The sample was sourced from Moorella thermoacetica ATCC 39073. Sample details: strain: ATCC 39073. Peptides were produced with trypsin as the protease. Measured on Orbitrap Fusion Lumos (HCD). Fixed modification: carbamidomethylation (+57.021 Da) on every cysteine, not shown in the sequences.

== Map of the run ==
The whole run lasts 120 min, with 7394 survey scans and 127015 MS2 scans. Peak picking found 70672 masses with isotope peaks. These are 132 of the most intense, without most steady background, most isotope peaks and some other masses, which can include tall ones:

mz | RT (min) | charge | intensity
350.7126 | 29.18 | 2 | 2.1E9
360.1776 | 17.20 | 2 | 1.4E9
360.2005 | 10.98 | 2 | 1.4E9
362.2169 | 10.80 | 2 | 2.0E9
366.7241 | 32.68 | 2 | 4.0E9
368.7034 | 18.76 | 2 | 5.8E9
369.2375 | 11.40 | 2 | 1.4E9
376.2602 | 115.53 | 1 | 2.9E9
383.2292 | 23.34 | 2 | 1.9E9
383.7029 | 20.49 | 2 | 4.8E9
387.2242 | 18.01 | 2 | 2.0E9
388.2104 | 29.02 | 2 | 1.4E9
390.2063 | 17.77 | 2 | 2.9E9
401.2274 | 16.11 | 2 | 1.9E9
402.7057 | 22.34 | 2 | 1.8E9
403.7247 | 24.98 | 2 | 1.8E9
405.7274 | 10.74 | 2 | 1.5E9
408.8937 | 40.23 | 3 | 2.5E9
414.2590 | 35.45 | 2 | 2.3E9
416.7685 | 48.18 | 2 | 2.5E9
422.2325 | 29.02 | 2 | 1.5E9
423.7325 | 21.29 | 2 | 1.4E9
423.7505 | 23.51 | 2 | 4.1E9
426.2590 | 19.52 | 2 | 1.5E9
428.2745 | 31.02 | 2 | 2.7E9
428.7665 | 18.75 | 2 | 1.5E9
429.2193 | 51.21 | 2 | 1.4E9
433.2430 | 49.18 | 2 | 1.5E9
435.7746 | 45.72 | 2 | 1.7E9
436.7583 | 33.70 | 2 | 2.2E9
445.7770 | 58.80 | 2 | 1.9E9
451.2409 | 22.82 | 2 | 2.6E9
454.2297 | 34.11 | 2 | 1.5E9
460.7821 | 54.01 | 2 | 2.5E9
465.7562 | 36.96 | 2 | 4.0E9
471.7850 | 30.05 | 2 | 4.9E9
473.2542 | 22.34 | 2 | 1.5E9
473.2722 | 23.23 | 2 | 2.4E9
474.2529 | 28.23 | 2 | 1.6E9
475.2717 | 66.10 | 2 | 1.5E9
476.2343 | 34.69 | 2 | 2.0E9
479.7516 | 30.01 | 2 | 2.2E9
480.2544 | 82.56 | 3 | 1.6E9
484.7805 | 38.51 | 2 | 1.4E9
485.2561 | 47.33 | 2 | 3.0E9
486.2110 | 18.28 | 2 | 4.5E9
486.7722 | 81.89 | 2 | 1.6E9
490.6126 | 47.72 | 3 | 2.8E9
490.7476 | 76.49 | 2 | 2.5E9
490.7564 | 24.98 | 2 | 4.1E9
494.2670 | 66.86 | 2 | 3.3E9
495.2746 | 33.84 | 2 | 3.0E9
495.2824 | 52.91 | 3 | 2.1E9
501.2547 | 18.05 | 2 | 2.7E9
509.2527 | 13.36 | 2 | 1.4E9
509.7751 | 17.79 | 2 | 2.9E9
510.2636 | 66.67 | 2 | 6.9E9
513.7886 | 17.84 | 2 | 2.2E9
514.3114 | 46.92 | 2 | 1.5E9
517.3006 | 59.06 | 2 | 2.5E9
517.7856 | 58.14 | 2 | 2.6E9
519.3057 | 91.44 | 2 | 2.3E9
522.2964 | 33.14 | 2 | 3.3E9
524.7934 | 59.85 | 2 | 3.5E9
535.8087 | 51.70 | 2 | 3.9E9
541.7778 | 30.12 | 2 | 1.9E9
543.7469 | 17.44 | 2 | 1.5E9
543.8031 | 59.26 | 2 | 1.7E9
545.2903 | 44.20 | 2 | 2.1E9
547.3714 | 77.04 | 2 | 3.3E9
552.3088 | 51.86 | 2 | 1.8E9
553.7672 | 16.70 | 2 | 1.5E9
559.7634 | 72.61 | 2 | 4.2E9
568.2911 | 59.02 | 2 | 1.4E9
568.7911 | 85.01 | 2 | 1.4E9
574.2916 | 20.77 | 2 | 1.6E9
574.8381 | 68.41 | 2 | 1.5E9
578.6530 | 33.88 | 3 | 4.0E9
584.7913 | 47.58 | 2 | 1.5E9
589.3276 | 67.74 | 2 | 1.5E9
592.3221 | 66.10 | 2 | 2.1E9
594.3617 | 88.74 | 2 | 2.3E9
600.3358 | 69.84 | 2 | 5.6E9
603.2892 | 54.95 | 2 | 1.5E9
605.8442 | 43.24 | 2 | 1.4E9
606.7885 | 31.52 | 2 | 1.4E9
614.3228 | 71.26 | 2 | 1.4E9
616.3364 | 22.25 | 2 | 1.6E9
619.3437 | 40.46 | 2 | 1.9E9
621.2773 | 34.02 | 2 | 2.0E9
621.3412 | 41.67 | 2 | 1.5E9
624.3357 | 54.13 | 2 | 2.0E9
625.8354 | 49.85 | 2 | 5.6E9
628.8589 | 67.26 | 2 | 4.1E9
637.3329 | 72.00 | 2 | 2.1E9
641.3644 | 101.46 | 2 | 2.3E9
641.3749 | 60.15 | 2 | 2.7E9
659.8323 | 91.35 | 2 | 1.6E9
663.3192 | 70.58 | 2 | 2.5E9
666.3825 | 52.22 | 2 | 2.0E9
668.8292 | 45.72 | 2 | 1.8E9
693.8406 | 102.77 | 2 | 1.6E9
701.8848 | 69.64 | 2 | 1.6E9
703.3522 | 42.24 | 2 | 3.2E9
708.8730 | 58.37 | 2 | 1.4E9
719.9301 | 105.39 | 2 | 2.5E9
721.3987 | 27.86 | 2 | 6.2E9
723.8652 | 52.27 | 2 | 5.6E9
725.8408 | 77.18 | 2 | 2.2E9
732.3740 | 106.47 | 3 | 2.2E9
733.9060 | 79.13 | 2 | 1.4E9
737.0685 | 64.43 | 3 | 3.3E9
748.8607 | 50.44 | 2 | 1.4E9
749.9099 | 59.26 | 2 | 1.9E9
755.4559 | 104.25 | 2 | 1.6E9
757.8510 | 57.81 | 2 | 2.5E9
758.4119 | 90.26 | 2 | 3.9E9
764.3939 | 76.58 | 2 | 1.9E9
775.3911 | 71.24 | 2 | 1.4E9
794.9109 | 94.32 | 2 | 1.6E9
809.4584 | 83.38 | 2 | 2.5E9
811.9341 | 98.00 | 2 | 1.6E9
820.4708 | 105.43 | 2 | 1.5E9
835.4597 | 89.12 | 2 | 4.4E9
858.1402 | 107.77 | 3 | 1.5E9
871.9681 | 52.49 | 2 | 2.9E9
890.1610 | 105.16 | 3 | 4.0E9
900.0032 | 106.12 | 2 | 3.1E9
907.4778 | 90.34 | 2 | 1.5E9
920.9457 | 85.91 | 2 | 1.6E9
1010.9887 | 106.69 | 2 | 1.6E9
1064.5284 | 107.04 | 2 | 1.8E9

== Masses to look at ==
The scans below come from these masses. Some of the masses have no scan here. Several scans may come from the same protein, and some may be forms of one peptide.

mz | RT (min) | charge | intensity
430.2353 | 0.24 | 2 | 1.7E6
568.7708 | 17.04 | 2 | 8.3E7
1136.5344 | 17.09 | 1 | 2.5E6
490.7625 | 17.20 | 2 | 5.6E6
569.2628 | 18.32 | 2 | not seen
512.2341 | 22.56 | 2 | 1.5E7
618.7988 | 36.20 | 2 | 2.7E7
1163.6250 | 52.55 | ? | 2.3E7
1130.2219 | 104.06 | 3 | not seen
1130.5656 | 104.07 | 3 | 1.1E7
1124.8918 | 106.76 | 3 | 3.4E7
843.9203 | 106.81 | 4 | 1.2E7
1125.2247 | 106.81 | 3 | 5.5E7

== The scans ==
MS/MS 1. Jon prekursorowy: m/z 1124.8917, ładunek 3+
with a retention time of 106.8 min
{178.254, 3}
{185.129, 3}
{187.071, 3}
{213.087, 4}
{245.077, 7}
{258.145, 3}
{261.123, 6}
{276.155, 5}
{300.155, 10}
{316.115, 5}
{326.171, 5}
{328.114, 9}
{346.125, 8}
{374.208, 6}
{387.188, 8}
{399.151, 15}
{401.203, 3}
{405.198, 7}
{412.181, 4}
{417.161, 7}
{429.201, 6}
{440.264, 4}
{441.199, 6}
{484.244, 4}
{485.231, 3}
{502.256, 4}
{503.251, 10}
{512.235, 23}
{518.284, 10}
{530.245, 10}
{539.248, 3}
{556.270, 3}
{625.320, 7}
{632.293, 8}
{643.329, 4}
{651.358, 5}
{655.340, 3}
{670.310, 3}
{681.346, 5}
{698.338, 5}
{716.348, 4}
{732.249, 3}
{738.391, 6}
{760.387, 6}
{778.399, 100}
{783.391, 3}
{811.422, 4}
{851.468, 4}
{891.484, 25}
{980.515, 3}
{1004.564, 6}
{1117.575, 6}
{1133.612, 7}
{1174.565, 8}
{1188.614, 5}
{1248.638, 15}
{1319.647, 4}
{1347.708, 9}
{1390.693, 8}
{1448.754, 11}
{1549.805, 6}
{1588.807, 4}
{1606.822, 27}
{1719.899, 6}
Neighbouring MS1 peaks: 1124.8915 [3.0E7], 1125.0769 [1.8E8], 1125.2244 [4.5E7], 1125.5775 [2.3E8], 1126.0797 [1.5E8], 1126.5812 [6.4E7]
What each peak is:
m/z 440.264: y4
m/z 651.358: y6
m/z 738.391: y7
m/z 851.468: y8
m/z 980.515: y9
m/z 1117.575: y10
m/z 1188.614: y11
m/z 1319.647: y12
m/z 1390.693: y13
m/z 1174.565: y22 2+
m/z 556.270: b6
m/z 655.340: b7
m/z 539.248: b6-NH3
Possible sequences:
#1 AGNDVVVIVSAPGDMTDDLIAMAHEISPNPPAR [90%]
Likely interfering peptide: IADETIGTTVDEILPYLEEK (2+, m/z 1125.08): b2 185.129, y2 276.155, b3 300.155, y3 405.198, b4 429.201, y4 518.284, b5 530.245, b6 643.329, y5 681.346, y6 778.399, y7 891.484, y8 1004.564, y9 1133.612, y10 1248.638, y11 1347.708, y12 1448.754, y13 1549.805, y14 1606.822, y15 1719.899

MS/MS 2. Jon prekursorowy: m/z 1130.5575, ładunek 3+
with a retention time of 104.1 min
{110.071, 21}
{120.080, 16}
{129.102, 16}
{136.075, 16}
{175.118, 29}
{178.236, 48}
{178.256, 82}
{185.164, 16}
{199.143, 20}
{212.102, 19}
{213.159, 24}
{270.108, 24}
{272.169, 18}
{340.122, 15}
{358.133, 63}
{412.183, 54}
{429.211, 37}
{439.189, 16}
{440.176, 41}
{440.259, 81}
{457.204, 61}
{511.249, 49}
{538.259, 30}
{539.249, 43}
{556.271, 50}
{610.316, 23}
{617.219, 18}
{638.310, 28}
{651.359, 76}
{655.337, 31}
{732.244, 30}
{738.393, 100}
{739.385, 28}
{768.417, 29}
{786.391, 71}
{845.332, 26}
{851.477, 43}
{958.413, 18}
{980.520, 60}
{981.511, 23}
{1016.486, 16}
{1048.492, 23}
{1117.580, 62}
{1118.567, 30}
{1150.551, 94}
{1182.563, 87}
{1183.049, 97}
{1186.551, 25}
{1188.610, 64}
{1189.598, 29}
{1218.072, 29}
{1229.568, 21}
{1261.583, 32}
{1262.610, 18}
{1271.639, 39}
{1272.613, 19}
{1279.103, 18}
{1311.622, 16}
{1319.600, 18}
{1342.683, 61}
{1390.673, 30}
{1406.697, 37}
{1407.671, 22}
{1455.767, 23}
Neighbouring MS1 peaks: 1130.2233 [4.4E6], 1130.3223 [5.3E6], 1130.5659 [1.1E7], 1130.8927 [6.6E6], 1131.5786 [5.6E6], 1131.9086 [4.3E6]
What each peak is:
m/z 175.118: y1
m/z 440.259: y4
m/z 651.359: y6
m/z 738.393: y7
m/z 851.477: y8
m/z 980.520: y9
m/z 1117.580: y10
m/z 1188.610: y11
m/z 1406.697: y13
m/z 1182.563: y22 2+
m/z 1218.072: y23 2+
m/z 1261.583: y24 2+
m/z 358.133: b4
m/z 457.204: b5
m/z 556.271: b6
m/z 655.337: b7
m/z 768.417: b8
m/z 1342.683: y13-CH4SO
m/z 1455.767: y14-CH4SO
m/z 1150.551: y22-CH4SO 2+
m/z 340.122: b4-H2O
m/z 439.189: b5-H2O
m/z 440.176: b5-NH3
m/z 538.259: b6-H2O
m/z 539.249: b6-NH3
m/z 638.310: b7-NH3
m/z 1407.671: b15-H2O
m/z 429.211: a5
m/z 185.164: VI-CO internal
m/z 199.143: VV internal
m/z 212.102: PN internal
m/z 213.159: VI internal
m/z 270.108: PGD internal
m/z 110.071: imm H
Possible sequences:
#1 AGNDVVVIVSAPGDMTDDLIAM[+15.9949]AHEISPNPPAR at M+1 [75%]
#2 AGNDVVVIVSAPGDM[+15.9949]TDDLIAMAHEISPNPPAR at M+1 [20%]

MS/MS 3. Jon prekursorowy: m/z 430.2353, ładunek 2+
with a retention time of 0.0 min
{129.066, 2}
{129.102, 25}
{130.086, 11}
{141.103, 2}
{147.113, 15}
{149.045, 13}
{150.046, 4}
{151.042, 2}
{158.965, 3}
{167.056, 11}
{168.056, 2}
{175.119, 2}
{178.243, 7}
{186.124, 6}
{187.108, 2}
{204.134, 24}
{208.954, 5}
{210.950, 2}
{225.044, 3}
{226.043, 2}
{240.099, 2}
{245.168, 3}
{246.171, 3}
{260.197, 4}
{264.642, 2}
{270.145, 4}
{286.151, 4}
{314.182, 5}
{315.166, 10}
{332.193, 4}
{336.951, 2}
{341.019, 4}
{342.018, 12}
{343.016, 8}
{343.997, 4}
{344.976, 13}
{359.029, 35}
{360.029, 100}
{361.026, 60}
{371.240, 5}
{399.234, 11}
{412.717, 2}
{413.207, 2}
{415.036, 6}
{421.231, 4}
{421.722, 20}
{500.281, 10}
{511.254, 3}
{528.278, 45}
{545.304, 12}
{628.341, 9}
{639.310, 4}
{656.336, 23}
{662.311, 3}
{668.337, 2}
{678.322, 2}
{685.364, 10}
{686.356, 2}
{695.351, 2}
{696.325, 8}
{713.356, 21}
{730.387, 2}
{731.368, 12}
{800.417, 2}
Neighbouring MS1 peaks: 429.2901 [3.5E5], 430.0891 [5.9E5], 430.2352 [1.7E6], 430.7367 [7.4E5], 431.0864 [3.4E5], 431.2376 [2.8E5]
What each peak is:
m/z 147.113: y1
m/z 204.134: y2
m/z 332.193: y3
m/z 286.151: b2
m/z 399.234: b3
m/z 528.278: b4
m/z 264.642: b4 2+
m/z 656.336: b5
m/z 713.356: b6
m/z 129.102: y1-H2O
m/z 130.086: y1-NH3
m/z 186.124: y2-H2O
m/z 187.108: y2-NH3
m/z 314.182: y3-H2O
m/z 315.166: y3-NH3
m/z 511.254: b4-NH3
m/z 639.310: b5-NH3
m/z 695.351: b6-H2O
m/z 696.325: b6-NH3
m/z 371.240: a3
m/z 500.281: a4
m/z 628.341: a5
m/z 685.364: a6
m/z 421.231: prec-H2O 2+
m/z 421.722: prec-NH3 2+
Possible sequences:
#1 RELEQGK [99%]

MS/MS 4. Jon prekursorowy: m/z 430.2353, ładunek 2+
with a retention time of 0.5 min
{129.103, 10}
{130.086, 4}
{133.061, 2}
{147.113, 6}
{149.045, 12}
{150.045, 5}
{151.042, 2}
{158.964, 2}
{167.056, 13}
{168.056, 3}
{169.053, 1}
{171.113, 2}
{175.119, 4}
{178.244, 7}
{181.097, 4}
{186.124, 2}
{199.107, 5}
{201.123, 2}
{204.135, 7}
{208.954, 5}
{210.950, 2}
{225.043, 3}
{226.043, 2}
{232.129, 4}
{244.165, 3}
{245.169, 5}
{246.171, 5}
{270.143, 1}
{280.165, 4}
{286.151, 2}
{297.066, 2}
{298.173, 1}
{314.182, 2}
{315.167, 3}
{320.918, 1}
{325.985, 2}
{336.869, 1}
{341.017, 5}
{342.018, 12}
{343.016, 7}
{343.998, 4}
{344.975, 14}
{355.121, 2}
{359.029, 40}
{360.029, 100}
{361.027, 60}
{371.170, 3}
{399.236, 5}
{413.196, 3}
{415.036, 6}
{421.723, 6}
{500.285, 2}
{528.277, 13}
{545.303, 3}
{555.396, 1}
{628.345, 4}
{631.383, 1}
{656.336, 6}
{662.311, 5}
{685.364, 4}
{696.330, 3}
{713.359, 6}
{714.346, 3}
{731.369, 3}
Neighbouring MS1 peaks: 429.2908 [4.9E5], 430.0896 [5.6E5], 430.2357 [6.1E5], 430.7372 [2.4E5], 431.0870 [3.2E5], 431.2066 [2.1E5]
Same precursor as scan 3 and at about the same time. Recurring here: that scan's b2, b3, b4, b5, b6, y1 and y2.
What each peak is:
m/z 147.113: y1
m/z 204.135: y2
m/z 286.151: b2
m/z 399.236: b3
m/z 528.277: b4
m/z 656.336: b5
m/z 713.359: b6
m/z 129.103: y1-H2O
m/z 130.086: y1-NH3
m/z 186.124: y2-H2O
m/z 314.182: y3-H2O
m/z 315.167: y3-NH3
m/z 696.330: b6-NH3
m/z 500.285: a4
m/z 628.345: a5
m/z 685.364: a6
m/z 421.723: prec-NH3 2+
Possible sequences:
#1 RELEQGK [90%]

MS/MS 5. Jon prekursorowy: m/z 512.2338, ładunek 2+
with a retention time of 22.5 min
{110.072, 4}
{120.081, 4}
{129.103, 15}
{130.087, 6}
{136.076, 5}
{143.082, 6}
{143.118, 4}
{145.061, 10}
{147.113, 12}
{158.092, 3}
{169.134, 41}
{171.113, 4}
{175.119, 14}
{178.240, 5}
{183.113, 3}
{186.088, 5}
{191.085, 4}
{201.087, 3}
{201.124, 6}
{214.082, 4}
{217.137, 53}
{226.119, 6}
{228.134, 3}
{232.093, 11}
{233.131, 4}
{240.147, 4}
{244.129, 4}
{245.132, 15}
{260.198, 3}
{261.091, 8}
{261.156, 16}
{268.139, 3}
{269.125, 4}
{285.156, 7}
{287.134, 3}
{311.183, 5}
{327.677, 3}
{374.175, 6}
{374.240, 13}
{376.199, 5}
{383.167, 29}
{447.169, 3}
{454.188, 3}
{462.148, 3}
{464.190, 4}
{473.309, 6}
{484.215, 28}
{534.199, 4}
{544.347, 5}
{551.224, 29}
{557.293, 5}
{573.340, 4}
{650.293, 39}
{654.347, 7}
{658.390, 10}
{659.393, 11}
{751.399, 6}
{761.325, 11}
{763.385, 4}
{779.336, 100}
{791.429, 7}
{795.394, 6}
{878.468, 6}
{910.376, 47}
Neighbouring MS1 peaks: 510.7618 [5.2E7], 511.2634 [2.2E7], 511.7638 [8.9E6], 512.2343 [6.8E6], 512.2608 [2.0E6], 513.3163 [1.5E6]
What each peak is:
m/z 175.119: y1
m/z 464.190: y3
m/z 551.224: y4
m/z 650.293: y5
m/z 779.336: y6
m/z 910.376: y7
m/z 245.132: b2
m/z 374.175: b3
m/z 158.092: y1-NH3
m/z 287.134: y2-NH3
m/z 447.169: y3-NH3
m/z 534.199: y4-NH3
m/z 761.325: y6-H2O
m/z 217.137: a2
m/z 261.091: ME internal
Possible sequences:
#1 IMEVSCER [99%]
Likely interfering peptide: SGSMNAVLNK (2+, m/z 510.76): b2 145.061, y1 147.113, b3 232.093, y2 261.156, y3 374.240, y4 473.309, y5 544.347, y6 658.390

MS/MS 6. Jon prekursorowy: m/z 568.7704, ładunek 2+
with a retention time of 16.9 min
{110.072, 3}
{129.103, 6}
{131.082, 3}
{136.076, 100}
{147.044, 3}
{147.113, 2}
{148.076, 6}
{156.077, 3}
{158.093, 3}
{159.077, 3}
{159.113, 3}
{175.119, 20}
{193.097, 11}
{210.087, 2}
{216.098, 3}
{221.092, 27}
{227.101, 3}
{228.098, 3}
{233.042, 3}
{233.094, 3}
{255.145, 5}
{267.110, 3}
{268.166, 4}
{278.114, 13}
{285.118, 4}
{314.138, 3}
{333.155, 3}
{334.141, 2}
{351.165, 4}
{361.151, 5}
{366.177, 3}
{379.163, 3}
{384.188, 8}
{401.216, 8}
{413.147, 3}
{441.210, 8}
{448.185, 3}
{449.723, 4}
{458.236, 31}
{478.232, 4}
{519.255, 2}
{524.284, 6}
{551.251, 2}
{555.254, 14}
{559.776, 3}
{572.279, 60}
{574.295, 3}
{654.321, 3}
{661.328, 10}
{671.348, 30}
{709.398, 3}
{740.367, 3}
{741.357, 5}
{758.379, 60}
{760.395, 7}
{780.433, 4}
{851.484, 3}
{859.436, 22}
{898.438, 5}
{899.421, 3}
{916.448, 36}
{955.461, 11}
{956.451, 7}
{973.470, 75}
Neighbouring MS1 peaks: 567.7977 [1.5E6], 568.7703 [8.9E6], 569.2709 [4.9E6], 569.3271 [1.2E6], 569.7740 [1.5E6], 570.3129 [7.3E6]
What each peak is:
m/z 175.119: y1
m/z 401.216: y3
m/z 458.236: y4
m/z 572.279: y5
m/z 671.348: y6
m/z 758.379: y7
m/z 916.448: y9
m/z 973.470: y10
m/z 221.092: b2
m/z 278.114: b3
m/z 379.163: b4
m/z 158.093: y1-NH3
m/z 384.188: y3-NH3
m/z 441.210: y4-NH3
m/z 555.254: y5-NH3
m/z 654.321: y6-NH3
m/z 740.367: y7-H2O
m/z 741.357: y7-NH3
m/z 898.438: y9-H2O
m/z 899.421: y9-NH3
m/z 449.723: y9-H2O 2+
m/z 955.461: y10-H2O
m/z 956.451: y10-NH3
m/z 478.232: y10-H2O 2+
m/z 361.151: b4-H2O
m/z 448.185: b5-H2O
m/z 193.097: a2
m/z 351.165: a4
m/z 131.082: GT-CO internal
m/z 159.077: GT internal
m/z 216.098: GGT internal
m/z 227.101: PE internal
m/z 136.076: imm Y
Possible sequences:
#1 YGGTSVNGPER [99%]

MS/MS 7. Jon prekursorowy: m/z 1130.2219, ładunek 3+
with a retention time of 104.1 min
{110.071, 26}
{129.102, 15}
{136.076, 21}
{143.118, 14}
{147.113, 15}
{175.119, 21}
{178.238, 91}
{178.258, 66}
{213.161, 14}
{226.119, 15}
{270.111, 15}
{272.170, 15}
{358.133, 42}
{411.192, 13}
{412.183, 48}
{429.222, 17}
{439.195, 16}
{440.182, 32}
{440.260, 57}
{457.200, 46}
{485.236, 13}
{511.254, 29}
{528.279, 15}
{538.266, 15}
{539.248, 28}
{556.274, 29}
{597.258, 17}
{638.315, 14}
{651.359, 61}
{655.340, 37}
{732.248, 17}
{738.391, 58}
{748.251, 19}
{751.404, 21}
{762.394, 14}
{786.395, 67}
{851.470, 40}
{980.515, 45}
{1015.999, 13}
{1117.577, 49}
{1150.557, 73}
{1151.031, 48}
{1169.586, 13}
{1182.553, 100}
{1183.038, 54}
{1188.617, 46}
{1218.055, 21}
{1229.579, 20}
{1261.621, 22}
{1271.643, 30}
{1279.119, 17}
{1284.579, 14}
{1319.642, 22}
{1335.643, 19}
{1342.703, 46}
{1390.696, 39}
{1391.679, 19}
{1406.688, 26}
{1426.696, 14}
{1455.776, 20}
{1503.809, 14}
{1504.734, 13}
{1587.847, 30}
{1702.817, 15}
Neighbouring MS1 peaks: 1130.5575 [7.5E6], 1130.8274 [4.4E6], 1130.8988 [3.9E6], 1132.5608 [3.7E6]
Relative to scan 1, this peptide measures about 15.99 Da heavier. Shared peaks include that scan's y6, y7, y8, y9, y10, y11, y12 and y13. Shifted by that mass, divided by the ion's charge: that scan's y22 2+ to 1182.553.
What each peak is:
m/z 175.119: y1
m/z 440.260: y4
m/z 651.359: y6
m/z 738.391: y7
m/z 851.470: y8
m/z 980.515: y9
m/z 1117.577: y10
m/z 1188.617: y11
m/z 1319.642: y12
m/z 1390.696: y13
m/z 1182.553: y22 2+
m/z 1218.055: y23 2+
m/z 358.133: b4
m/z 457.200: b5
m/z 556.274: b6
m/z 655.340: b7
m/z 1150.557: y22-CH4SO 2+
m/z 439.195: b5-H2O
m/z 440.182: b5-NH3
m/z 538.266: b6-H2O
m/z 539.248: b6-NH3
m/z 638.315: b7-NH3
m/z 751.404: b8-NH3
m/z 528.279: a6
m/z 213.161: VI internal
m/z 226.119: APG internal
m/z 110.071: imm H
Possible sequences:
#1 AGNDVVVIVSAPGDM[+15.9949]TDDLIAMAHEISPNPPAR [65%]
#2 AGNDVVVIVSAPGDMTDDLIAM[+15.9949]AHEISPNPPAR [35%]

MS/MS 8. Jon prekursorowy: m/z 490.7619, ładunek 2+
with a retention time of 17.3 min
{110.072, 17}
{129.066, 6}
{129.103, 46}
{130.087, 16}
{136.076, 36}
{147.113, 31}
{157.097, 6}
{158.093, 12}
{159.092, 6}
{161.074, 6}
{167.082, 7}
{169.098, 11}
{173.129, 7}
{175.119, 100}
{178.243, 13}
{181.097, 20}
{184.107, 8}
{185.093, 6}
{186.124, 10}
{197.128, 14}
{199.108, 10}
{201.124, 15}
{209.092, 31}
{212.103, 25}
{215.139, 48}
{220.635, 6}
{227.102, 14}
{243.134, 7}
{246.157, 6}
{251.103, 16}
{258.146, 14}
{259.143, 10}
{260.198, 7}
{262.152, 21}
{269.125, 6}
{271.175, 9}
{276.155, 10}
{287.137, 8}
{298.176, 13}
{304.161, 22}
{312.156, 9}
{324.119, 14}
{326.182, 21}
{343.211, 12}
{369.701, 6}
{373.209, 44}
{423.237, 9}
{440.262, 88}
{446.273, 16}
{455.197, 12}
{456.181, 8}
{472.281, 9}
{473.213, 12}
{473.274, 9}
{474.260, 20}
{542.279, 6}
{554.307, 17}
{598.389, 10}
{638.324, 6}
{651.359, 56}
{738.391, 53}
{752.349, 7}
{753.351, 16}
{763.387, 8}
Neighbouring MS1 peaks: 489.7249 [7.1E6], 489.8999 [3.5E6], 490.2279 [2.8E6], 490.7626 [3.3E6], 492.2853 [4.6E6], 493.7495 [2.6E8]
Against scan 1, the neutral mass is about 2392.14 Da lighter. Shared peaks include that scan's y4, y6 and y7.
What each peak is:
m/z 175.119: y1
m/z 246.157: y2
m/z 343.211: y3
m/z 440.262: y4
m/z 220.635: y4 2+
m/z 554.307: y5
m/z 651.359: y6
m/z 326.182: y6 2+
m/z 738.391: y7
m/z 369.701: y7 2+
m/z 243.134: b2
m/z 158.093: y1-NH3
m/z 423.237: y4-NH3
m/z 312.156: b3-H2O
m/z 215.139: a2
m/z 157.097: SP-CO internal
m/z 167.082: SP-H2O internal
m/z 169.098: PA internal
m/z 173.129: IS-CO internal
m/z 184.107: PN-CO internal
m/z 185.093: SP internal
m/z 201.124: IS internal
m/z 212.103: PN internal
m/z 298.176: ISP internal
Possible sequences:
#1 EISPNPPAR [99%]

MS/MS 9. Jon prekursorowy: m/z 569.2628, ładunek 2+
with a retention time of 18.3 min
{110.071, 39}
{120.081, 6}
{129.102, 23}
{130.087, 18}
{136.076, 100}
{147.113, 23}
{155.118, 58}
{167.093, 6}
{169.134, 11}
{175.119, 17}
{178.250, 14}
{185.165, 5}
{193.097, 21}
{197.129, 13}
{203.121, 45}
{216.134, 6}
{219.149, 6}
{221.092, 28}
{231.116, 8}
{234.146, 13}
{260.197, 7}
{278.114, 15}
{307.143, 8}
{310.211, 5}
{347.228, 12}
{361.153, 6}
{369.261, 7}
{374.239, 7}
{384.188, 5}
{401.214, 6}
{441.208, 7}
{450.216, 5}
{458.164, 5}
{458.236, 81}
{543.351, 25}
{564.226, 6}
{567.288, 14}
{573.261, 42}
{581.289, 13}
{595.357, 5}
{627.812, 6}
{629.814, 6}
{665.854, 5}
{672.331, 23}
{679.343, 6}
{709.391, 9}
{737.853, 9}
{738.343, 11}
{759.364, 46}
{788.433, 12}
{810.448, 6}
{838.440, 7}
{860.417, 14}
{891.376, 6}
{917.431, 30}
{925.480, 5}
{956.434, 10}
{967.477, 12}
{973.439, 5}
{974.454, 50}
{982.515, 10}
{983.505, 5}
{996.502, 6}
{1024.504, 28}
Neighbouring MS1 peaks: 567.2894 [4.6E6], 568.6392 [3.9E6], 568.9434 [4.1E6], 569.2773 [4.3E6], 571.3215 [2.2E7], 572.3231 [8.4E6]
Relative to scan 6, this peptide measures about 0.98 Da heavier. The peaks in common include that scan's b2, b3, y1, y3 and y4. Shifted by that mass: scan 6's y5 to 573.261, y6 to 672.331, y7 to 759.364, y9 to 917.431, y10 to 974.454.
What each peak is:
m/z 175.119: y1
m/z 401.214: y3
m/z 458.236: y4
m/z 573.261: y5
m/z 672.331: y6
m/z 759.364: y7
m/z 860.417: y8
m/z 917.431: y9
m/z 974.454: y10
m/z 221.092: b2
m/z 278.114: b3
m/z 384.188: y3-NH3
m/z 441.208: y4-NH3
m/z 450.216: y9-H2O 2+
m/z 956.434: y10-H2O
m/z 361.153: b4-H2O
m/z 193.097: a2
m/z 136.076: imm Y
Possible sequences:
#1 YGGTSVN[+0.9840]GPER [99%]

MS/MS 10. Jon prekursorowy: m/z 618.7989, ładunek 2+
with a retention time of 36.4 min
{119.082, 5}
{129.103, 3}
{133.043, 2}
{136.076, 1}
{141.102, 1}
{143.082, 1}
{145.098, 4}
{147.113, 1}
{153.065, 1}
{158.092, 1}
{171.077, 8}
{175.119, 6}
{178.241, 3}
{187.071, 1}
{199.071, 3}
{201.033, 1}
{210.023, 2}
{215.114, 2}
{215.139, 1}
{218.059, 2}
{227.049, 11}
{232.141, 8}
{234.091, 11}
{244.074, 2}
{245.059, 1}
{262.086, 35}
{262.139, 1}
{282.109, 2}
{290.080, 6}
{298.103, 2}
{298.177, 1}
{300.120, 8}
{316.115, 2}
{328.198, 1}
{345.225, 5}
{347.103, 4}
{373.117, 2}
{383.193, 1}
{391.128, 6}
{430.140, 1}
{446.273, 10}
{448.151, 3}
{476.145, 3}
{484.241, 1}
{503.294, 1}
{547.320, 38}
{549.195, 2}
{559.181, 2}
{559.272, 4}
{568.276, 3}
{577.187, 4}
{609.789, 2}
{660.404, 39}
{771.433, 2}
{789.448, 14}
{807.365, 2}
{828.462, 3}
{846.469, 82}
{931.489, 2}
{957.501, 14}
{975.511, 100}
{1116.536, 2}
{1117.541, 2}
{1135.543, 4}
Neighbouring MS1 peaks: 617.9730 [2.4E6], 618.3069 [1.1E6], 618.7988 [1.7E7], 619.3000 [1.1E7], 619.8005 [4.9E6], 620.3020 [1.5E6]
What each peak is:
m/z 175.119: y1
m/z 232.141: y2
m/z 345.225: y3
m/z 446.273: y4
m/z 547.320: y5
m/z 660.404: y6
m/z 789.448: y7
m/z 846.469: y8
m/z 975.511: y9
m/z 1135.543: y10
m/z 568.276: y10 2+
m/z 262.086: b2
m/z 391.128: b3
m/z 448.151: b4
m/z 577.187: b5
m/z 158.092: y1-NH3
m/z 215.114: y2-NH3
m/z 328.198: y3-NH3
m/z 771.433: y7-H2O
m/z 828.462: y8-H2O
m/z 957.501: y9-H2O
m/z 1117.541: y10-H2O
m/z 559.272: y10-H2O 2+
m/z 244.074: b2-H2O
m/z 373.117: b3-H2O
m/z 430.140: b4-H2O
m/z 559.181: b5-H2O
m/z 234.091: a2
m/z 549.195: a5
m/z 609.789: prec-H2O 2+
m/z 187.071: EG internal
m/z 215.139: IT internal
m/z 290.080: CE internal
m/z 298.103: EGE-H2O internal
m/z 316.115: EGE internal
m/z 347.103: CEG internal
m/z 476.145: CEGE internal
m/z 133.043: imm C(cam)
Possible sequences:
#1 TCEGEITTLGR [99%]

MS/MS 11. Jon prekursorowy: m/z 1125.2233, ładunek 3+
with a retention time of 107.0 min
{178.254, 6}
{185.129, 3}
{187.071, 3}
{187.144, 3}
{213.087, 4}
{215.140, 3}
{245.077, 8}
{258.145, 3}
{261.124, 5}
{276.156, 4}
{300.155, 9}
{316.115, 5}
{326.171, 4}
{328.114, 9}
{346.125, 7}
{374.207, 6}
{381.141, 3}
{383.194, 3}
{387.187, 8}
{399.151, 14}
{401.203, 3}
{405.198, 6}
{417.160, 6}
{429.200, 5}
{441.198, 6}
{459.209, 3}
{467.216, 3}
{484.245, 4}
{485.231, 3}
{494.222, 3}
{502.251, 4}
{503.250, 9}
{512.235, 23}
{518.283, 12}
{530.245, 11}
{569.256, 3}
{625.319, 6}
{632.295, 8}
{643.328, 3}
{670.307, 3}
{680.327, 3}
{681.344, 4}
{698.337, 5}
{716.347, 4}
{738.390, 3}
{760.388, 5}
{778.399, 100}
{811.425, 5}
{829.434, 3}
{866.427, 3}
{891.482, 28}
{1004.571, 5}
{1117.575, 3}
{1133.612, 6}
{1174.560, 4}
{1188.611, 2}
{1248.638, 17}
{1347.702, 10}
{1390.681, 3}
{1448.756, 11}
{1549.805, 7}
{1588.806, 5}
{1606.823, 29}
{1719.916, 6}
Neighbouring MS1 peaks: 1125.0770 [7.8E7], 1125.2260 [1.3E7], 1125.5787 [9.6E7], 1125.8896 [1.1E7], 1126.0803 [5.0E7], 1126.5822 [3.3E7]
What each peak is:
m/z 738.390: y7
m/z 1117.575: y10
m/z 1188.611: y11
m/z 1390.681: y13
m/z 1174.560: y22 2+
Possible sequences:
#1 AGNDVVVIVSAPGDMTDDLIAMAHEISPNPPAR at M+1 [45%]
#2 AGN[+0.9840]DVVVIVSAPGDMTDDLIAMAHEISPNPPAR [10%]
#3 something else [45%]

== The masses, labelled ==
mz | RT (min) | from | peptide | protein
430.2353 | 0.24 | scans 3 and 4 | RELEQGK | Aspartokinase (Q2RIX2)
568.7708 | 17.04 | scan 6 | YGGTSVNGPER | Aspartokinase (Q2RIX2)
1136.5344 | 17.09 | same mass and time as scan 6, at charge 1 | YGGTSVNGPER | Aspartokinase (Q2RIX2)
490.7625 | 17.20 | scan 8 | EISPNPPAR | Aspartokinase (Q2RIX2)
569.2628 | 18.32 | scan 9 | YGGTSVN[+0.9840]GPER | Aspartokinase (Q2RIX2)
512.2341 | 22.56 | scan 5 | IMEVSCER | Aspartokinase (Q2RIX2)
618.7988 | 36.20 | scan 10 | TCEGEITTLGR | Aspartokinase (Q2RIX2)
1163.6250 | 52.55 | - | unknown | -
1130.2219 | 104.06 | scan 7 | AGNDVVVIVSAPGDM[+15.9949]TDDLIAMAHEISPNPPAR (site uncertain) | Aspartokinase (Q2RIX2)
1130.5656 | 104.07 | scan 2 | AGNDVVVIVSAPGDMTDDLIAM[+15.9949]AHEISPNPPAR at M+1 (site uncertain) | Aspartokinase (Q2RIX2)
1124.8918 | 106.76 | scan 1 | AGNDVVVIVSAPGDMTDDLIAMAHEISPNPPAR | Aspartokinase (Q2RIX2)
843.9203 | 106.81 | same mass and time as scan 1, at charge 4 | AGNDVVVIVSAPGDMTDDLIAMAHEISPNPPAR | Aspartokinase (Q2RIX2)
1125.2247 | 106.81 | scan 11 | AGNDVVVIVSAPGDMTDDLIAMAHEISPNPPAR at M+1 (only a guess) | Aspartokinase (Q2RIX2), if the peptide is right

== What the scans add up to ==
- Scans 1, 2, 3, 4, 5, 6, 7, 8, 9 and 10: 6 peptides of Aspartokinase (Moth_1304, Q2RIX2). These scans cover residues 8-18, 32-64, 113-120, 123-129 and 140-150 of its 405 residues. Scan 11 may belong here too.